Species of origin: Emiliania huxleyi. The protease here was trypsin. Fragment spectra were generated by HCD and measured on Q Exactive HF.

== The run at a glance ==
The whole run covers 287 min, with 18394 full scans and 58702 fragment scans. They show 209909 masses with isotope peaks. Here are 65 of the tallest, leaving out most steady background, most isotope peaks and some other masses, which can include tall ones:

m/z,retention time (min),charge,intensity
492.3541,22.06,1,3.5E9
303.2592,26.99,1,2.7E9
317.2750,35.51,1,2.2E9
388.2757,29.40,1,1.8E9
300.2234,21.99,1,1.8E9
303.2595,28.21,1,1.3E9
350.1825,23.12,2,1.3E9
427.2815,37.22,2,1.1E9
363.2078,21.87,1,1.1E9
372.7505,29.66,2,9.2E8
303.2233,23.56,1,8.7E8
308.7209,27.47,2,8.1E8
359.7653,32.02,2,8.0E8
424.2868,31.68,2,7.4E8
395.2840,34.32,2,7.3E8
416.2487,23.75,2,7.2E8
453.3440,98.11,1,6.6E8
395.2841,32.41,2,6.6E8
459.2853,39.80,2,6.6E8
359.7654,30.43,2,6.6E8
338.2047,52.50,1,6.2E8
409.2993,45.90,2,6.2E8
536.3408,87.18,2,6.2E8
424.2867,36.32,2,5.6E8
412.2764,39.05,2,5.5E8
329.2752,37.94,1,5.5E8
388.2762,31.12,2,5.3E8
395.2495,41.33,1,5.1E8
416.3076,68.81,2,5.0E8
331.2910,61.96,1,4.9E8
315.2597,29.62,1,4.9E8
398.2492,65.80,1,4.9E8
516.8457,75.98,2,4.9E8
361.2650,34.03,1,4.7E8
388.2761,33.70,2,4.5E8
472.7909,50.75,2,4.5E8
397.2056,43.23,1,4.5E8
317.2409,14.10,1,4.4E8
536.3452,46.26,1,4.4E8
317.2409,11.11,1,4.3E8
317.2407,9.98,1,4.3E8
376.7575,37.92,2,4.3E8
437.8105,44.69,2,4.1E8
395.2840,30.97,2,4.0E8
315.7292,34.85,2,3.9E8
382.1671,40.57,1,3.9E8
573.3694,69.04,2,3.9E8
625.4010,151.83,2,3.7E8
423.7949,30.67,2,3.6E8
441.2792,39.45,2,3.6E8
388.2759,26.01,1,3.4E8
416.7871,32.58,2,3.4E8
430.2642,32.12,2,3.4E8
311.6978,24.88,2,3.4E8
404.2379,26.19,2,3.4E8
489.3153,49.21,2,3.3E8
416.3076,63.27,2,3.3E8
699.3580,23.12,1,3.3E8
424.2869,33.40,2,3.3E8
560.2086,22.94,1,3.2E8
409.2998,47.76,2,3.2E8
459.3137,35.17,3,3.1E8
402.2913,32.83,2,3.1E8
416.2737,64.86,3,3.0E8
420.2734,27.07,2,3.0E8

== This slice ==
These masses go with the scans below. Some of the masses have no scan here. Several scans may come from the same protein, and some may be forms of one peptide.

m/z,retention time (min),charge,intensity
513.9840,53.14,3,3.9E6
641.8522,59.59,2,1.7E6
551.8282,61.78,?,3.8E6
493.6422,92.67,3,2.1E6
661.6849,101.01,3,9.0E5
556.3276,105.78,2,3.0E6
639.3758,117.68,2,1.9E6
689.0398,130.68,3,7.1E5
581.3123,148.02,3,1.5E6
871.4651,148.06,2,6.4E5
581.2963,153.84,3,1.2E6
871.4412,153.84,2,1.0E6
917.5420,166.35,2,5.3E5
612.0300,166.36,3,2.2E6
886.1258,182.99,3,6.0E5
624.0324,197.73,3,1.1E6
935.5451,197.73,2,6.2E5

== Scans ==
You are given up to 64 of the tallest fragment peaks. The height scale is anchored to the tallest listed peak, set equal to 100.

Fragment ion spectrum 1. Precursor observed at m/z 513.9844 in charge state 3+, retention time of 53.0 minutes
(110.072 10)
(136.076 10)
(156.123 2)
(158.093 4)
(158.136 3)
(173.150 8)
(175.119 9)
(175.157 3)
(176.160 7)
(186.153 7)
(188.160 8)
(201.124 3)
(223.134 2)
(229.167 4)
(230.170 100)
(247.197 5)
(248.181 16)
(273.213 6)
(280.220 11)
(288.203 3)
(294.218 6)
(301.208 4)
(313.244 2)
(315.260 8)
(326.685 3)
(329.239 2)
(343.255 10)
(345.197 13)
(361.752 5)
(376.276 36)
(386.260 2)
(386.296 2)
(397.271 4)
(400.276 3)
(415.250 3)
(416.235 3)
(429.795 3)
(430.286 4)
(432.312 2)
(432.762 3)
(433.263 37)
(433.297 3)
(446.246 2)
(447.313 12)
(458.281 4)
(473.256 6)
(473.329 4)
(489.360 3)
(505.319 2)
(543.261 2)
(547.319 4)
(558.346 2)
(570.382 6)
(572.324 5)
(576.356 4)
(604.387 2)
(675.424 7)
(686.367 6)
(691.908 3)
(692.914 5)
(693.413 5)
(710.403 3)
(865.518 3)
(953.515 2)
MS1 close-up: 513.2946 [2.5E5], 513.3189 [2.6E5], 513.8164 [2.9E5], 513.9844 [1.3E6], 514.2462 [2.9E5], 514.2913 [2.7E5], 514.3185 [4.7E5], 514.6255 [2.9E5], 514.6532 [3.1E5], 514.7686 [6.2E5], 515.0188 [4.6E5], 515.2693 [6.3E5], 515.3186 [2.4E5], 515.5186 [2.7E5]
Assignments:
376.276,y(1)+ +K(tmt)
447.313,y(2)+ +A
576.356,y(3)+ +E
675.424,y(4)+ +V
953.515,y(6)+ +YD
294.218,b(1)++ +(tmt)-K(tmt)
865.518,b(3)+ +YD
433.263,b(3)++
547.319,b(5)++ +VE
430.286,y(2)-NH3+
558.346,y(3)-H2O+
136.076,Y immonium
230.170,cleaved tag
Ranked matches:
* (tmt)-K(tmt)YDVEAK(tmt) (99%)

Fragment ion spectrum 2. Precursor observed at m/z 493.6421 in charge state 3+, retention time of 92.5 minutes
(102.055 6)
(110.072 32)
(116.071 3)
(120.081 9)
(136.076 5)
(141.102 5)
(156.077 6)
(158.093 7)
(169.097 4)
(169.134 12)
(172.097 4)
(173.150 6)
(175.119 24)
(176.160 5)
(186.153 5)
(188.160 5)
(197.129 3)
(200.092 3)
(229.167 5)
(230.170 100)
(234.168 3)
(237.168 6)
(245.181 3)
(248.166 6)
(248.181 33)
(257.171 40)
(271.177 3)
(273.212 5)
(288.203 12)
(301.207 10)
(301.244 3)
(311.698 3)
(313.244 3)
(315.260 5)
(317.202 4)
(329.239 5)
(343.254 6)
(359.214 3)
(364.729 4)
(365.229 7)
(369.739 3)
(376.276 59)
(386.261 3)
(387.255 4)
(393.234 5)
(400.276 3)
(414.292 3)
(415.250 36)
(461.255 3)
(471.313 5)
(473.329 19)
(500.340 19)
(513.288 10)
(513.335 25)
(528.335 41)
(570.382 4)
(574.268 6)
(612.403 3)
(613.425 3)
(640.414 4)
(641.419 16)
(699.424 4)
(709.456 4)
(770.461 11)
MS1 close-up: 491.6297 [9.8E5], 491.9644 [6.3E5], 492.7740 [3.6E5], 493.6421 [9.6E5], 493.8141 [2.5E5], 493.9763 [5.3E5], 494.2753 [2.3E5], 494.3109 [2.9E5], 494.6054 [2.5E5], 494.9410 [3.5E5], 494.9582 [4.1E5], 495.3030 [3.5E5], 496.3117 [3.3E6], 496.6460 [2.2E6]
Assignments:
376.276,y(1)+ +K(tmt)
513.335,y(2)+ +H
257.171,y(2)++
612.403,y(3)+ +V
709.456,y(4)+ +P
301.207,b(1)+ +(tmt)-A
415.250,b(2)+ +N
528.335,b(3)+ +I
641.419,b(4)+ +L
770.461,b(5)+ +E
273.212,a(1)+
387.255,a(2)+
500.340,a(3)+
613.425,a(4)+
169.134,int. PV-CO
197.129,int. PV
102.055,E immonium
110.072,H immonium
230.170,cleaved tag
Ranked matches:
* (tmt)-ANILEPVHK(tmt) (99%)

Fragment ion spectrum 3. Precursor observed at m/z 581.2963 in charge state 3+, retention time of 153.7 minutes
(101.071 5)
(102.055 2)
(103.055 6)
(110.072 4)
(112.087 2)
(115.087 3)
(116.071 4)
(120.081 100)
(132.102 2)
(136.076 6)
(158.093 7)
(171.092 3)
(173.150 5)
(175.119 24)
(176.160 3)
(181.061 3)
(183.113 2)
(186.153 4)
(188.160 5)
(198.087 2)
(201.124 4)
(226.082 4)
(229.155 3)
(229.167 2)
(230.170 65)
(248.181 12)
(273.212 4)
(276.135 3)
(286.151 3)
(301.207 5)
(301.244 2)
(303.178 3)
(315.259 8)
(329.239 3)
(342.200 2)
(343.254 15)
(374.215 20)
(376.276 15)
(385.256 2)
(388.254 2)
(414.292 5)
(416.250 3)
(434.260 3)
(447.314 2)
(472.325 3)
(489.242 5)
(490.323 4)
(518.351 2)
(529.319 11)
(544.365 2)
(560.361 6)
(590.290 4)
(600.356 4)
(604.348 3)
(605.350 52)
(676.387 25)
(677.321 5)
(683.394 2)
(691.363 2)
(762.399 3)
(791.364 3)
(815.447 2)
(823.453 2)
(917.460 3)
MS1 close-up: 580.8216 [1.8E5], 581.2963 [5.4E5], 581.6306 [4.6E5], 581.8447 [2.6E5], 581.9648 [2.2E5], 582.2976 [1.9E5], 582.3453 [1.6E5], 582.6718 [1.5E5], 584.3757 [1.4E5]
Assignments:
175.119,y(1)+ +R
303.178,y(2)+ +Q
374.215,y(3)+ +A
489.242,y(4)+ +D
590.290,y(5)+ +T
677.321,y(6)+ +S
791.364,y(7)+ +N
343.254,b(1)+ +(tmt)-I
490.323,b(2)+ +F
605.350,b(3)+ +D
676.387,b(4)+ +A
823.453,b(5)+ +F
158.093,y(1)-NH3+
286.151,y(2)-NH3+
315.259,a(1)+
276.135,int. FQ
101.071,Q immonium
112.087,R-NH3 immonium
120.081,F immonium
230.170,cleaved tag
Ranked matches:
* (tmt)-IFDAFQNSTDAQR (99%)

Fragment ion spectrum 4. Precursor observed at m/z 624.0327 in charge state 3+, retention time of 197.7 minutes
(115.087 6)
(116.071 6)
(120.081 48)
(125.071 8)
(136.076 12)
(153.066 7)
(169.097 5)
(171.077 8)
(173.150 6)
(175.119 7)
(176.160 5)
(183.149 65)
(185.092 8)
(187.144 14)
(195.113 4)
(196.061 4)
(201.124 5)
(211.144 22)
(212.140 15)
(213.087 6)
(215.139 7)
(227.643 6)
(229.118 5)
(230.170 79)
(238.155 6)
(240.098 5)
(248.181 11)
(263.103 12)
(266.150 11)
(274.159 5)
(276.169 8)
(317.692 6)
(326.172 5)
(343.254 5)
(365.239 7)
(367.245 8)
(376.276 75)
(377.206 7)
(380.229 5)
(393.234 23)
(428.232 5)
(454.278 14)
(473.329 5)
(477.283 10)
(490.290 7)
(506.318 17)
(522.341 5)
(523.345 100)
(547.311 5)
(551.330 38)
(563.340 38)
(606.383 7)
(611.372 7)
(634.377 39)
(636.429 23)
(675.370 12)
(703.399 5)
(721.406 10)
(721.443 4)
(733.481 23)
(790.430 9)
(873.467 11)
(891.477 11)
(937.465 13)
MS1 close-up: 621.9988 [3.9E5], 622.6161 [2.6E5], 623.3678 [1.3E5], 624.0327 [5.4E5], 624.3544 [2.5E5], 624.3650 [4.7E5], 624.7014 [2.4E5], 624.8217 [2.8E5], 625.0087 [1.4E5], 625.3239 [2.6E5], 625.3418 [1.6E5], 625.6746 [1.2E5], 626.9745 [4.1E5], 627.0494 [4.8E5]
Assignments:
376.276,y(1)+ +K(tmt)
523.345,y(2)+ +F
636.429,y(3)+ +L
733.481,y(4)+ +P
367.245,y(4)++
393.234,b(1)+ +(tmt)-Y
506.318,b(2)+ +I
563.340,b(3)+ +G
634.377,b(4)+ +A
721.406,b(5)+ +S
703.399,b(5)-H2O+
790.430,b(6)-H2O+
891.477,b(7)-H2O+
365.239,a(1)+
606.383,a(4)+
183.149,int. PL-CO
185.092,int. DP-CO
187.144,int. TL-CO
201.124,int. LD-CO
211.144,int. PL
213.087,int. DP
215.139,int. TL
229.118,int. LD
326.172,int. LDP
120.081,F immonium
136.076,Y immonium
230.170,cleaved tag
Ranked matches:
* (tmt)-YIGASSTLDPLFK(tmt) (99%)

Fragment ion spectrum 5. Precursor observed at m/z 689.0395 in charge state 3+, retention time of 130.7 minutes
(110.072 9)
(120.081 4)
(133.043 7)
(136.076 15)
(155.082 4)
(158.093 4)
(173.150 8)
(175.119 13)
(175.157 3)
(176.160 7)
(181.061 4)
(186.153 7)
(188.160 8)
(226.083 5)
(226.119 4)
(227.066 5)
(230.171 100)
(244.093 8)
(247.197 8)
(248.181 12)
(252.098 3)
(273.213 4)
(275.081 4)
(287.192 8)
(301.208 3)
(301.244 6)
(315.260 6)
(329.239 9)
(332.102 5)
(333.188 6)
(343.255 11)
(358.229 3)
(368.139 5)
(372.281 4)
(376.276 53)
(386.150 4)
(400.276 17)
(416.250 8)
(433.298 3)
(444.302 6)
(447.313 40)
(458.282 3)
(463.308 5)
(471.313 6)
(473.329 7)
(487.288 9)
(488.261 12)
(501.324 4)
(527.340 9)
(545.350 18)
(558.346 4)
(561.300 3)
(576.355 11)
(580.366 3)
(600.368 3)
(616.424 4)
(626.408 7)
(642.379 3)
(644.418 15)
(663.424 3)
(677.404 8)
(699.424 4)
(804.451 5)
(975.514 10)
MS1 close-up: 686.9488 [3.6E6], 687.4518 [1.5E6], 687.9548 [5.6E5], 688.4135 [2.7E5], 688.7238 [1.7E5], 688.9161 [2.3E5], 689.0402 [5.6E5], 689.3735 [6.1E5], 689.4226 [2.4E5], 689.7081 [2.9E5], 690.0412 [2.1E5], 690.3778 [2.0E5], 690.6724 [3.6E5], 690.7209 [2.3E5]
Assignments:
376.276,y(1)+ +K(tmt)
447.313,y(2)+ +A
576.355,y(3)+ +E
677.404,y(4)+ +T
343.255,b(1)+ +(tmt)-L
444.302,b(2)+ +T
545.350,b(3)+ +T
644.418,b(4)+ +V
804.451,b(5)+ +C(cam)
975.514,b(7)+ +NG
558.346,y(3)-H2O+
527.340,b(3)-H2O+
626.408,b(4)-H2O+
315.260,a(1)+
616.424,a(4)+
332.102,int. C(cam)NG
133.043,C(cam) immonium
230.171,cleaved tag
Ranked matches:
* (tmt)-LTTVC(cam)NGVQDATEAK(tmt) (99%)

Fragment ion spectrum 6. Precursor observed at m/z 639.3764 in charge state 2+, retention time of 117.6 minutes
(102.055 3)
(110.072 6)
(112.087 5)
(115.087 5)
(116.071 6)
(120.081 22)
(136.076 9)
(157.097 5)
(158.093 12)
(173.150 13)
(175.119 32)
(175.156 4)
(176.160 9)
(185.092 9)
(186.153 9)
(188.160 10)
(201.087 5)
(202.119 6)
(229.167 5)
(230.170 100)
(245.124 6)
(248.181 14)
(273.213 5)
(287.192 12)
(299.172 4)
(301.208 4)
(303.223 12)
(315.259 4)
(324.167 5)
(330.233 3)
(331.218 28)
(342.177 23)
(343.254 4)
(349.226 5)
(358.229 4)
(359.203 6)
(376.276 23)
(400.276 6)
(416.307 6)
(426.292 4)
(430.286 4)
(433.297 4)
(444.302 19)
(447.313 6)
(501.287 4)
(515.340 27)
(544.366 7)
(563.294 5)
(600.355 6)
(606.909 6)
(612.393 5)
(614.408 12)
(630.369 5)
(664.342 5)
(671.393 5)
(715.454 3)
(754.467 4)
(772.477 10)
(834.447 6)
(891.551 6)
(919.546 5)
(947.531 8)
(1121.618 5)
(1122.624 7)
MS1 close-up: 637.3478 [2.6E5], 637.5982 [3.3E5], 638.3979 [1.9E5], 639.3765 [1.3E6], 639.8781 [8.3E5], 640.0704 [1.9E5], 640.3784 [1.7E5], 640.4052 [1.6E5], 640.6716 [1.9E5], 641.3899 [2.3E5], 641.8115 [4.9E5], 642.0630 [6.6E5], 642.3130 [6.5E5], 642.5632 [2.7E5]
Assignments:
175.119,y(1)+ +R
359.203,y(3)+ +PS
563.294,y(5)+ +GF
664.342,y(6)+ +T
834.447,y(8)+ +AV
947.531,y(9)+ +L
331.218,b(1)+ +(tmt)-T
444.302,b(2)+ +L
515.340,b(3)+ +A
614.408,b(4)+ +V
715.454,b(5)+ +T
772.477,b(6)+ +G
919.546,b(7)+ +F
158.093,y(1)-NH3+
245.124,y(2)-NH3+
342.177,y(3)-NH3+
426.292,b(2)-H2O+
754.467,b(6)-H2O+
303.223,a(1)+
416.307,a(2)+
891.551,a(7)+
630.369,precursor-H2O++
157.097,int. PS-CO
185.092,int. PS
112.087,R-NH3 immonium
120.081,F immonium
230.170,cleaved tag
Ranked matches:
* (tmt)-TLAVTGFPSR (99%)

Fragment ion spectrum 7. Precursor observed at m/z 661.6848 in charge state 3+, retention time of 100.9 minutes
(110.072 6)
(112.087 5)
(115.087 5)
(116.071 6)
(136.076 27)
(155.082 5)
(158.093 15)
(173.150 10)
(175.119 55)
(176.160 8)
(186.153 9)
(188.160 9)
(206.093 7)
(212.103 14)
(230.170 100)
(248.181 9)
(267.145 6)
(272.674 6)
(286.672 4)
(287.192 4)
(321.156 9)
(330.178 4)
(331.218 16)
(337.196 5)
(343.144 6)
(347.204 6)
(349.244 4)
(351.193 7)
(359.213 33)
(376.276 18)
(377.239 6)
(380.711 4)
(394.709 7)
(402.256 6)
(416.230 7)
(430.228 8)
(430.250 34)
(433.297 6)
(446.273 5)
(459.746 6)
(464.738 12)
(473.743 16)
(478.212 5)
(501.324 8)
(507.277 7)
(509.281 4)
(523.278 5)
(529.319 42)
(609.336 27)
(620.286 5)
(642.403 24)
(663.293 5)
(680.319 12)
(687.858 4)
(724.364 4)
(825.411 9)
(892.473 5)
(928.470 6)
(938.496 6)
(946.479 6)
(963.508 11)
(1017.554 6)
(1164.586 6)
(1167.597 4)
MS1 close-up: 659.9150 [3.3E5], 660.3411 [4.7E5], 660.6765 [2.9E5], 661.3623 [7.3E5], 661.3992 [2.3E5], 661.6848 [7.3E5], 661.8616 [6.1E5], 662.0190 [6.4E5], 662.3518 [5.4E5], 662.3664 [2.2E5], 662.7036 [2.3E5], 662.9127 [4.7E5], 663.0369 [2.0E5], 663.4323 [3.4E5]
Assignments:
175.119,y(1)+ +R
347.204,y(3)+ +AT
446.273,y(4)+ +V
609.336,y(5)+ +Y
724.364,y(6)+ +D
825.411,y(7)+ +T
938.496,y(8)+ +L
286.672,b(3)++ +(tmt)-RGE
351.193,b(4)++ +E
394.709,b(5)++ +S
430.228,b(6)++ +A
946.479,b(7)+ +S
473.743,b(7)++
523.278,b(8)++ +V
687.858,b(11)++ +LTD
158.093,y(1)-NH3+
330.178,y(3)-NH3+
928.470,b(7)-H2O+
464.738,b(7)-H2O++
112.087,R-NH3 immonium
136.076,Y immonium
230.170,cleaved tag
Ranked matches:
* (tmt)-RGEESASVLTDYVATR (99%)

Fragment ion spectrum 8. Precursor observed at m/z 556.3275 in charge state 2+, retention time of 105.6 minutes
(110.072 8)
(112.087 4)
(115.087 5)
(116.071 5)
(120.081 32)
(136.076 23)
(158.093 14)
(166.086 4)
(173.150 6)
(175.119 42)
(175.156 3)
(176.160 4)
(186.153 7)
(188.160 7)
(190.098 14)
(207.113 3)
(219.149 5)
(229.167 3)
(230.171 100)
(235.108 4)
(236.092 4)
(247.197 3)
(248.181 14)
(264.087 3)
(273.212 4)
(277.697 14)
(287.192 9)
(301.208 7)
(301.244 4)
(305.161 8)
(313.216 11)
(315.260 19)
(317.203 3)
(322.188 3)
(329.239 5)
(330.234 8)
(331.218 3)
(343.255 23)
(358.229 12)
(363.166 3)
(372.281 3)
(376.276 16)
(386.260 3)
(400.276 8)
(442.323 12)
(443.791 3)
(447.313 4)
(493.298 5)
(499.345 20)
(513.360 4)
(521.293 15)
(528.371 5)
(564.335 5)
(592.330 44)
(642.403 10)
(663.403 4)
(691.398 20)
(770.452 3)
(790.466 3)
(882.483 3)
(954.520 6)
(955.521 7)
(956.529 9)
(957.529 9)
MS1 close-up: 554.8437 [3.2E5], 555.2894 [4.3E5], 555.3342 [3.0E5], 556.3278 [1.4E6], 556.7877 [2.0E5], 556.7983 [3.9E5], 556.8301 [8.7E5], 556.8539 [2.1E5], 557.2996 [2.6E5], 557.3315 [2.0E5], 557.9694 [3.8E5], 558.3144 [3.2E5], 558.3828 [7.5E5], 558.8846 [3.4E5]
Assignments:
175.119,y(1)+ +R
322.188,y(2)+ +F
287.192,b(1)+ +(tmt)-G
358.229,b(2)+ +A
521.293,b(3)+ +Y
592.330,b(4)+ +A
691.398,b(5)+ +V
790.466,b(6)+ +V
158.093,y(1)-NH3+
305.161,y(2)-NH3+
330.234,a(2)+
493.298,a(3)+
564.335,a(4)+
663.403,a(5)+
112.087,R-NH3 immonium
120.081,F immonium
136.076,Y immonium
230.171,cleaved tag
Ranked matches:
* (tmt)-GAYAVVFR (99%)

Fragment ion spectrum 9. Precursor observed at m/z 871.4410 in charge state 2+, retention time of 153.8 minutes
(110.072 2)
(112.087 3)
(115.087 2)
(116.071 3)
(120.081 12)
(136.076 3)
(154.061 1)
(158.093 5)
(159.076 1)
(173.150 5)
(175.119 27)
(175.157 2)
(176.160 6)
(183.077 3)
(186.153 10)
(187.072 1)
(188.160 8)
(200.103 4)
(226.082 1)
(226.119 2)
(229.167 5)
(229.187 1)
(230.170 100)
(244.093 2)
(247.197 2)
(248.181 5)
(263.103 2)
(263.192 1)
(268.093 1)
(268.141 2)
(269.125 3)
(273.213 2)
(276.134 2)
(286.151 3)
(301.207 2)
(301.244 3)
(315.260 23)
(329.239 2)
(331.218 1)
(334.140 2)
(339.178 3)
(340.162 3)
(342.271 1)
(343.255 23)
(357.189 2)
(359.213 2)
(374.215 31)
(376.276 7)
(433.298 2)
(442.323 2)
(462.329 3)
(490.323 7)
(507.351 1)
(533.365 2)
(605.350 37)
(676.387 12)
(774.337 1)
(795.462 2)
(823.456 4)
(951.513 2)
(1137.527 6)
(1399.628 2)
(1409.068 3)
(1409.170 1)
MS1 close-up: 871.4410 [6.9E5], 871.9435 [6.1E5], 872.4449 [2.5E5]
Same neutral mass as scan 3, at another charge and at about the same time. Recurring here: scan 3's b(1)+, b(2)+, b(3)+, b(4)+, b(5)+, y(1)+ and y(3)+.
Assignments:
175.119,y(1)+ +R
374.215,y(3)+ +AQ
1137.527,y(10)+
1399.628,y(12)+ +FD
343.255,b(1)+ +(tmt)-I
490.323,b(2)+ +F
605.350,b(3)+ +D
676.387,b(4)+ +A
823.456,b(5)+ +F
951.513,b(6)+ +Q
158.093,y(1)-NH3+
286.151,y(2)-NH3+
357.189,y(3)-NH3+
774.337,y(7)-NH3+
315.260,a(1)+
462.329,a(2)+
795.462,a(5)+
159.076,int. DA-CO
187.072,int. DA
200.103,int. AQ
263.103,int. FD
276.134,int. FQ
334.140,int. FDA
112.087,R-NH3 immonium
120.081,F immonium
230.170,cleaved tag
Ranked matches:
* (tmt)-IFDAFQNSTDAQR (99%)

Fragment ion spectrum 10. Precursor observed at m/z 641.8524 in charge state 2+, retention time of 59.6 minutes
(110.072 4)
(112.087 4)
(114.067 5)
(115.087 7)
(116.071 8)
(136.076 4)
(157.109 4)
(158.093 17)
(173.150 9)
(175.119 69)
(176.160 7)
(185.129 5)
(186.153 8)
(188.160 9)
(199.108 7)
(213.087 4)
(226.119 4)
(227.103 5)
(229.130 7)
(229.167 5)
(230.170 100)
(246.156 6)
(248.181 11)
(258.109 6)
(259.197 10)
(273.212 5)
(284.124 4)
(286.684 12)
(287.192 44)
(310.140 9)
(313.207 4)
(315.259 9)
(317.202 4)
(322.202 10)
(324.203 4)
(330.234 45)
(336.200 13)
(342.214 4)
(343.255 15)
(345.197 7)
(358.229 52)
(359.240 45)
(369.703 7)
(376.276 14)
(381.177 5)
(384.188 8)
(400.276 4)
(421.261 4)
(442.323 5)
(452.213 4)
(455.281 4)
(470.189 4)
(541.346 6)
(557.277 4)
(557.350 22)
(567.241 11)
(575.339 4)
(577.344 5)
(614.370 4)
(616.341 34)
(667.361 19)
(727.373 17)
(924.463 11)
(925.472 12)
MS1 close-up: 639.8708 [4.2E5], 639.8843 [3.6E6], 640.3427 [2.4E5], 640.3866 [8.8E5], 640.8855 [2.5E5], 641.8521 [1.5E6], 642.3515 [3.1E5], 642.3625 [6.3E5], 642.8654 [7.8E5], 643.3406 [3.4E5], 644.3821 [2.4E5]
Assignments:
175.119,y(1)+ +R
246.156,y(2)+ +A
359.240,y(3)+ +L
616.341,y(6)+ +AAD
925.472,y(9)+ +PPD
287.192,b(1)+ +(tmt)-G
358.229,b(2)+ +A
455.281,b(3)+ +P
667.361,b(5)+ +PD
924.463,b(8)+ +AAD
157.109,y(1)-H2O+
158.093,y(1)-NH3+
229.130,y(2)-NH3+
342.214,y(3)-NH3+
259.197,a(1)+
330.234,a(2)+
185.129,int. LA
213.087,int. PD
258.109,int. DAA
284.124,int. PDA
310.140,int. PPD
381.177,int. APPD
452.213,int. PPDAA
470.189,int. PDAAD
567.241,int. PPDAAD
112.087,R-NH3 immonium
230.170,cleaved tag
Ranked matches:
* (tmt)-GAPPDAADLAR (99%)

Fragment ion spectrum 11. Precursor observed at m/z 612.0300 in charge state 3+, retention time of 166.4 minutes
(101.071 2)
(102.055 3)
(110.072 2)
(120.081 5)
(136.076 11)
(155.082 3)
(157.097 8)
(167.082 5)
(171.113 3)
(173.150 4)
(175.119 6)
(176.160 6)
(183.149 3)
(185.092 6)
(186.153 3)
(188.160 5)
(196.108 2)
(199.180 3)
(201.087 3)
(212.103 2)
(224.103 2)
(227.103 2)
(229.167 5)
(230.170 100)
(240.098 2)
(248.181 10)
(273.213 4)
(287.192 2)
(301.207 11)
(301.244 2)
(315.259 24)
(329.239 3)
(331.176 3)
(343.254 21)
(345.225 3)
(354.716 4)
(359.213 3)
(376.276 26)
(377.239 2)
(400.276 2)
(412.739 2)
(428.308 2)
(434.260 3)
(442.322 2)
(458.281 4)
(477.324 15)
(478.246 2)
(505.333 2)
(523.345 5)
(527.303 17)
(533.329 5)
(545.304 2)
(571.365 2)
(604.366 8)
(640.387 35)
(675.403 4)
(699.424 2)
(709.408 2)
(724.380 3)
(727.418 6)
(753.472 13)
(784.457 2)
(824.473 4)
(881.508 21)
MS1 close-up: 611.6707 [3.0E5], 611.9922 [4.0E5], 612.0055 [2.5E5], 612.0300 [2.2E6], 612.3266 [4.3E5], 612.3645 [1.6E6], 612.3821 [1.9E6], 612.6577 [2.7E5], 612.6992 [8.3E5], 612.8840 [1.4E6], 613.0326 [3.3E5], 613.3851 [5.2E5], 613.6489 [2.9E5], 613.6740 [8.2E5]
Assignments:
376.276,y(1)+ +K(tmt)
477.324,y(2)+ +T
727.418,y(4)+ +SY
824.473,y(5)+ +P
412.739,y(5)++
301.207,b(1)+ +(tmt)-A
527.303,b(3)+ +PE
640.387,b(4)+ +I
753.472,b(5)+ +L
709.408,y(4)-H2O+
273.213,a(1)+
102.055,E immonium
136.076,Y immonium
230.170,cleaved tag
Ranked matches:
* (tmt)-APEILLGSPSYTK(tmt) (99%)

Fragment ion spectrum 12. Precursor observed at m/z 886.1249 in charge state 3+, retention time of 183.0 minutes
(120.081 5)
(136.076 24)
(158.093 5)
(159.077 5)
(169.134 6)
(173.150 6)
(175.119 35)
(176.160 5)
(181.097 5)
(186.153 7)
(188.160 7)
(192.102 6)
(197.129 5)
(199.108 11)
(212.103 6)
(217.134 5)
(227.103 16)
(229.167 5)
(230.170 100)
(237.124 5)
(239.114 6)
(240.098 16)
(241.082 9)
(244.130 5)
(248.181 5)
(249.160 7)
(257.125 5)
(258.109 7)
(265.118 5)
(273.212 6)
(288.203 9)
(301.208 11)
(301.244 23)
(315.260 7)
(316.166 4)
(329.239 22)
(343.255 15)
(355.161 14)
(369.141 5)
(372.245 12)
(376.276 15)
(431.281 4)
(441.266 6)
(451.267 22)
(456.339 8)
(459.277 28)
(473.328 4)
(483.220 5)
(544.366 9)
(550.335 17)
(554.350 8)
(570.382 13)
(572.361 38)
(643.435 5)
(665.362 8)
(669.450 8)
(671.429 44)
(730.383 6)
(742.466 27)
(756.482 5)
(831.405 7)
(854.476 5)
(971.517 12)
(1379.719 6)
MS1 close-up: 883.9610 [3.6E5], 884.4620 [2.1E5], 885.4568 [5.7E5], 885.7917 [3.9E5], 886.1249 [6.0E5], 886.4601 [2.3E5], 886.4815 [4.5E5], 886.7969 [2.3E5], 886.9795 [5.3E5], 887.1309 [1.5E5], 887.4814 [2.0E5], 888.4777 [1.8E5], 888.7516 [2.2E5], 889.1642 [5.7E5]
Assignments:
175.119,y(1)+ +R
288.203,y(2)+ +I
451.267,y(3)+ +Y
550.335,y(4)+ +V
665.362,y(5)+ +D
301.208,b(1)+ +(tmt)-A
372.245,b(2)+ +A
459.277,b(3)+ +S
572.361,b(4)+ +L
671.429,b(5)+ +V
742.466,b(6)+ +A
158.093,y(1)-NH3+
441.266,b(3)-H2O+
554.350,b(4)-H2O+
273.212,a(1)+
431.281,a(3)+
544.366,a(4)+
643.435,a(5)+
355.161,int. PEQ
483.220,int. PEQQ
136.076,Y immonium
230.170,cleaved tag
Ranked matches:
* (tmt)-AASLVAPEQQEEYSSAVDVYIR isolated at M+2 (98%)

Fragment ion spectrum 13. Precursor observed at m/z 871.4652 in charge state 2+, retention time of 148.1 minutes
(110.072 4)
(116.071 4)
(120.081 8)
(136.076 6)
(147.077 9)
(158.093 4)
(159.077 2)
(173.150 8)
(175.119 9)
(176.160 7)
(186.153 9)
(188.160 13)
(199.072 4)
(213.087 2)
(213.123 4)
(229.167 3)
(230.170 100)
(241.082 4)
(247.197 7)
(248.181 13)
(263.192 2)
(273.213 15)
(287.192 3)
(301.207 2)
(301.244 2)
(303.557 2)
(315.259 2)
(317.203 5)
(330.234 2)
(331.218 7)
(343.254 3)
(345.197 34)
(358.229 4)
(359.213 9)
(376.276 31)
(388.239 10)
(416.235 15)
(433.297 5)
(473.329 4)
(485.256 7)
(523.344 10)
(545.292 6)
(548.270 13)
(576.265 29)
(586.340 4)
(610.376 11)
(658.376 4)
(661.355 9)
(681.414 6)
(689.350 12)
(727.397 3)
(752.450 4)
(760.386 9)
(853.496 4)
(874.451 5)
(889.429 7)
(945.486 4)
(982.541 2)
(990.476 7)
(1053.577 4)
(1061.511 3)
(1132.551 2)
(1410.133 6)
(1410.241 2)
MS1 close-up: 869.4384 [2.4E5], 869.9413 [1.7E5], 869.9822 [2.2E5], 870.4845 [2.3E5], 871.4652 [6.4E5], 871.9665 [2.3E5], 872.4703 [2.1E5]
Assignments:
376.276,y(1)+ +K(tmt)
523.344,y(2)+ +F
610.376,y(3)+ +S
681.414,y(4)+ +A
752.450,y(5)+ +A
853.496,y(6)+ +T
982.541,y(7)+ +E
1053.577,y(8)+ +A
345.197,b(1)+ +(tmt)-D
416.235,b(2)+ +A
576.265,b(3)+ +C(cam)
689.350,b(4)+ +L
760.386,b(5)+ +A
889.429,b(6)+ +E
990.476,b(7)+ +T
1061.511,b(8)+ +A
1132.551,b(9)+ +A
317.203,a(1)+
388.239,a(2)+
548.270,a(3)+
661.355,a(4)+
159.077,int. AS
120.081,F immonium
230.170,cleaved tag
Ranked matches:
* (tmt)-DAC(cam)LAETAASFK(tmt) (99%)

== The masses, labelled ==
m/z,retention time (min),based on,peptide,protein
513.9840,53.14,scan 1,(tmt)-K(tmt)YDVEAK(tmt),Mitogen-activated protein kinase (A0A7S3SAF2)
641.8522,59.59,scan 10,(tmt)-GAPPDAADLAR,Mitogen-activated protein kinase (A0A7S3SAF2)
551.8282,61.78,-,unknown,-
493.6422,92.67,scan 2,(tmt)-ANILEPVHK(tmt),Mitogen-activated protein kinase (A0A7S3SAF2)
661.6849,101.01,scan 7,(tmt)-RGEESASVLTDYVATR,Mitogen-activated protein kinase (A0A7S3SAF2)
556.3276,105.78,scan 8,(tmt)-GAYAVVFR,Mitogen-activated protein kinase (A0A7S3SAF2)
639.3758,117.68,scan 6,(tmt)-TLAVTGFPSR,Mitogen-activated protein kinase (A0A7S3SAF2)
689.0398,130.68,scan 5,(tmt)-LTTVC(cam)NGVQDATEAK(tmt),Uncharacterized protein (A0A6V2T1P7)
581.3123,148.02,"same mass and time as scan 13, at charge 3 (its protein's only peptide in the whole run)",(tmt)-DAC(cam)LAETAASFK(tmt),Uncharacterized protein (R1D6C4) (rests on one peptide)
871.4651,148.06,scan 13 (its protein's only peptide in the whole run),(tmt)-DAC(cam)LAETAASFK(tmt),Uncharacterized protein (R1D6C4) (rests on one peptide)
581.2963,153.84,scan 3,(tmt)-IFDAFQNSTDAQR,Mitogen-activated protein kinase (A0A7S3SAF2)
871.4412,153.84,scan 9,(tmt)-IFDAFQNSTDAQR,Mitogen-activated protein kinase (A0A7S3SAF2)
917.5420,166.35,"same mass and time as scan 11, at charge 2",(tmt)-APEILLGSPSYTK(tmt),Mitogen-activated protein kinase (A0A7S3SAF2)
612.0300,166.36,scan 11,(tmt)-APEILLGSPSYTK(tmt),Mitogen-activated protein kinase (A0A7S3SAF2)
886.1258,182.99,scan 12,(tmt)-AASLVAPEQQEEYSSAVDVYIR isolated at M+2,Uncharacterized protein (A0A6V2T1P7)
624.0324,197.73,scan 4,(tmt)-YIGASSTLDPLFK(tmt),Uncharacterized protein (A0A6V2T1P7)
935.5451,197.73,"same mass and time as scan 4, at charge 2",(tmt)-YIGASSTLDPLFK(tmt),Uncharacterized protein (A0A6V2T1P7)

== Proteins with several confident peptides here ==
- Scans 1, 2, 3, 6, 7, 8, 9, 10 and 11: 8 peptides of Mitogen-activated protein kinase (EHUX00137_LOCUS17130, A0A7S3SAF2). These scans cover residues 13-19, 23-30, 45-57, 106-114, 167-182, 186-198, 231-240 and 273-283 of its 344 residues.
- Scans 4, 5 and 12: 3 peptides of Uncharacterized protein (EHUX00137_LOCUS27602, A0A6V2T1P7). These scans cover residues 86-100, 121-133 and 141-162 of its 224 residues.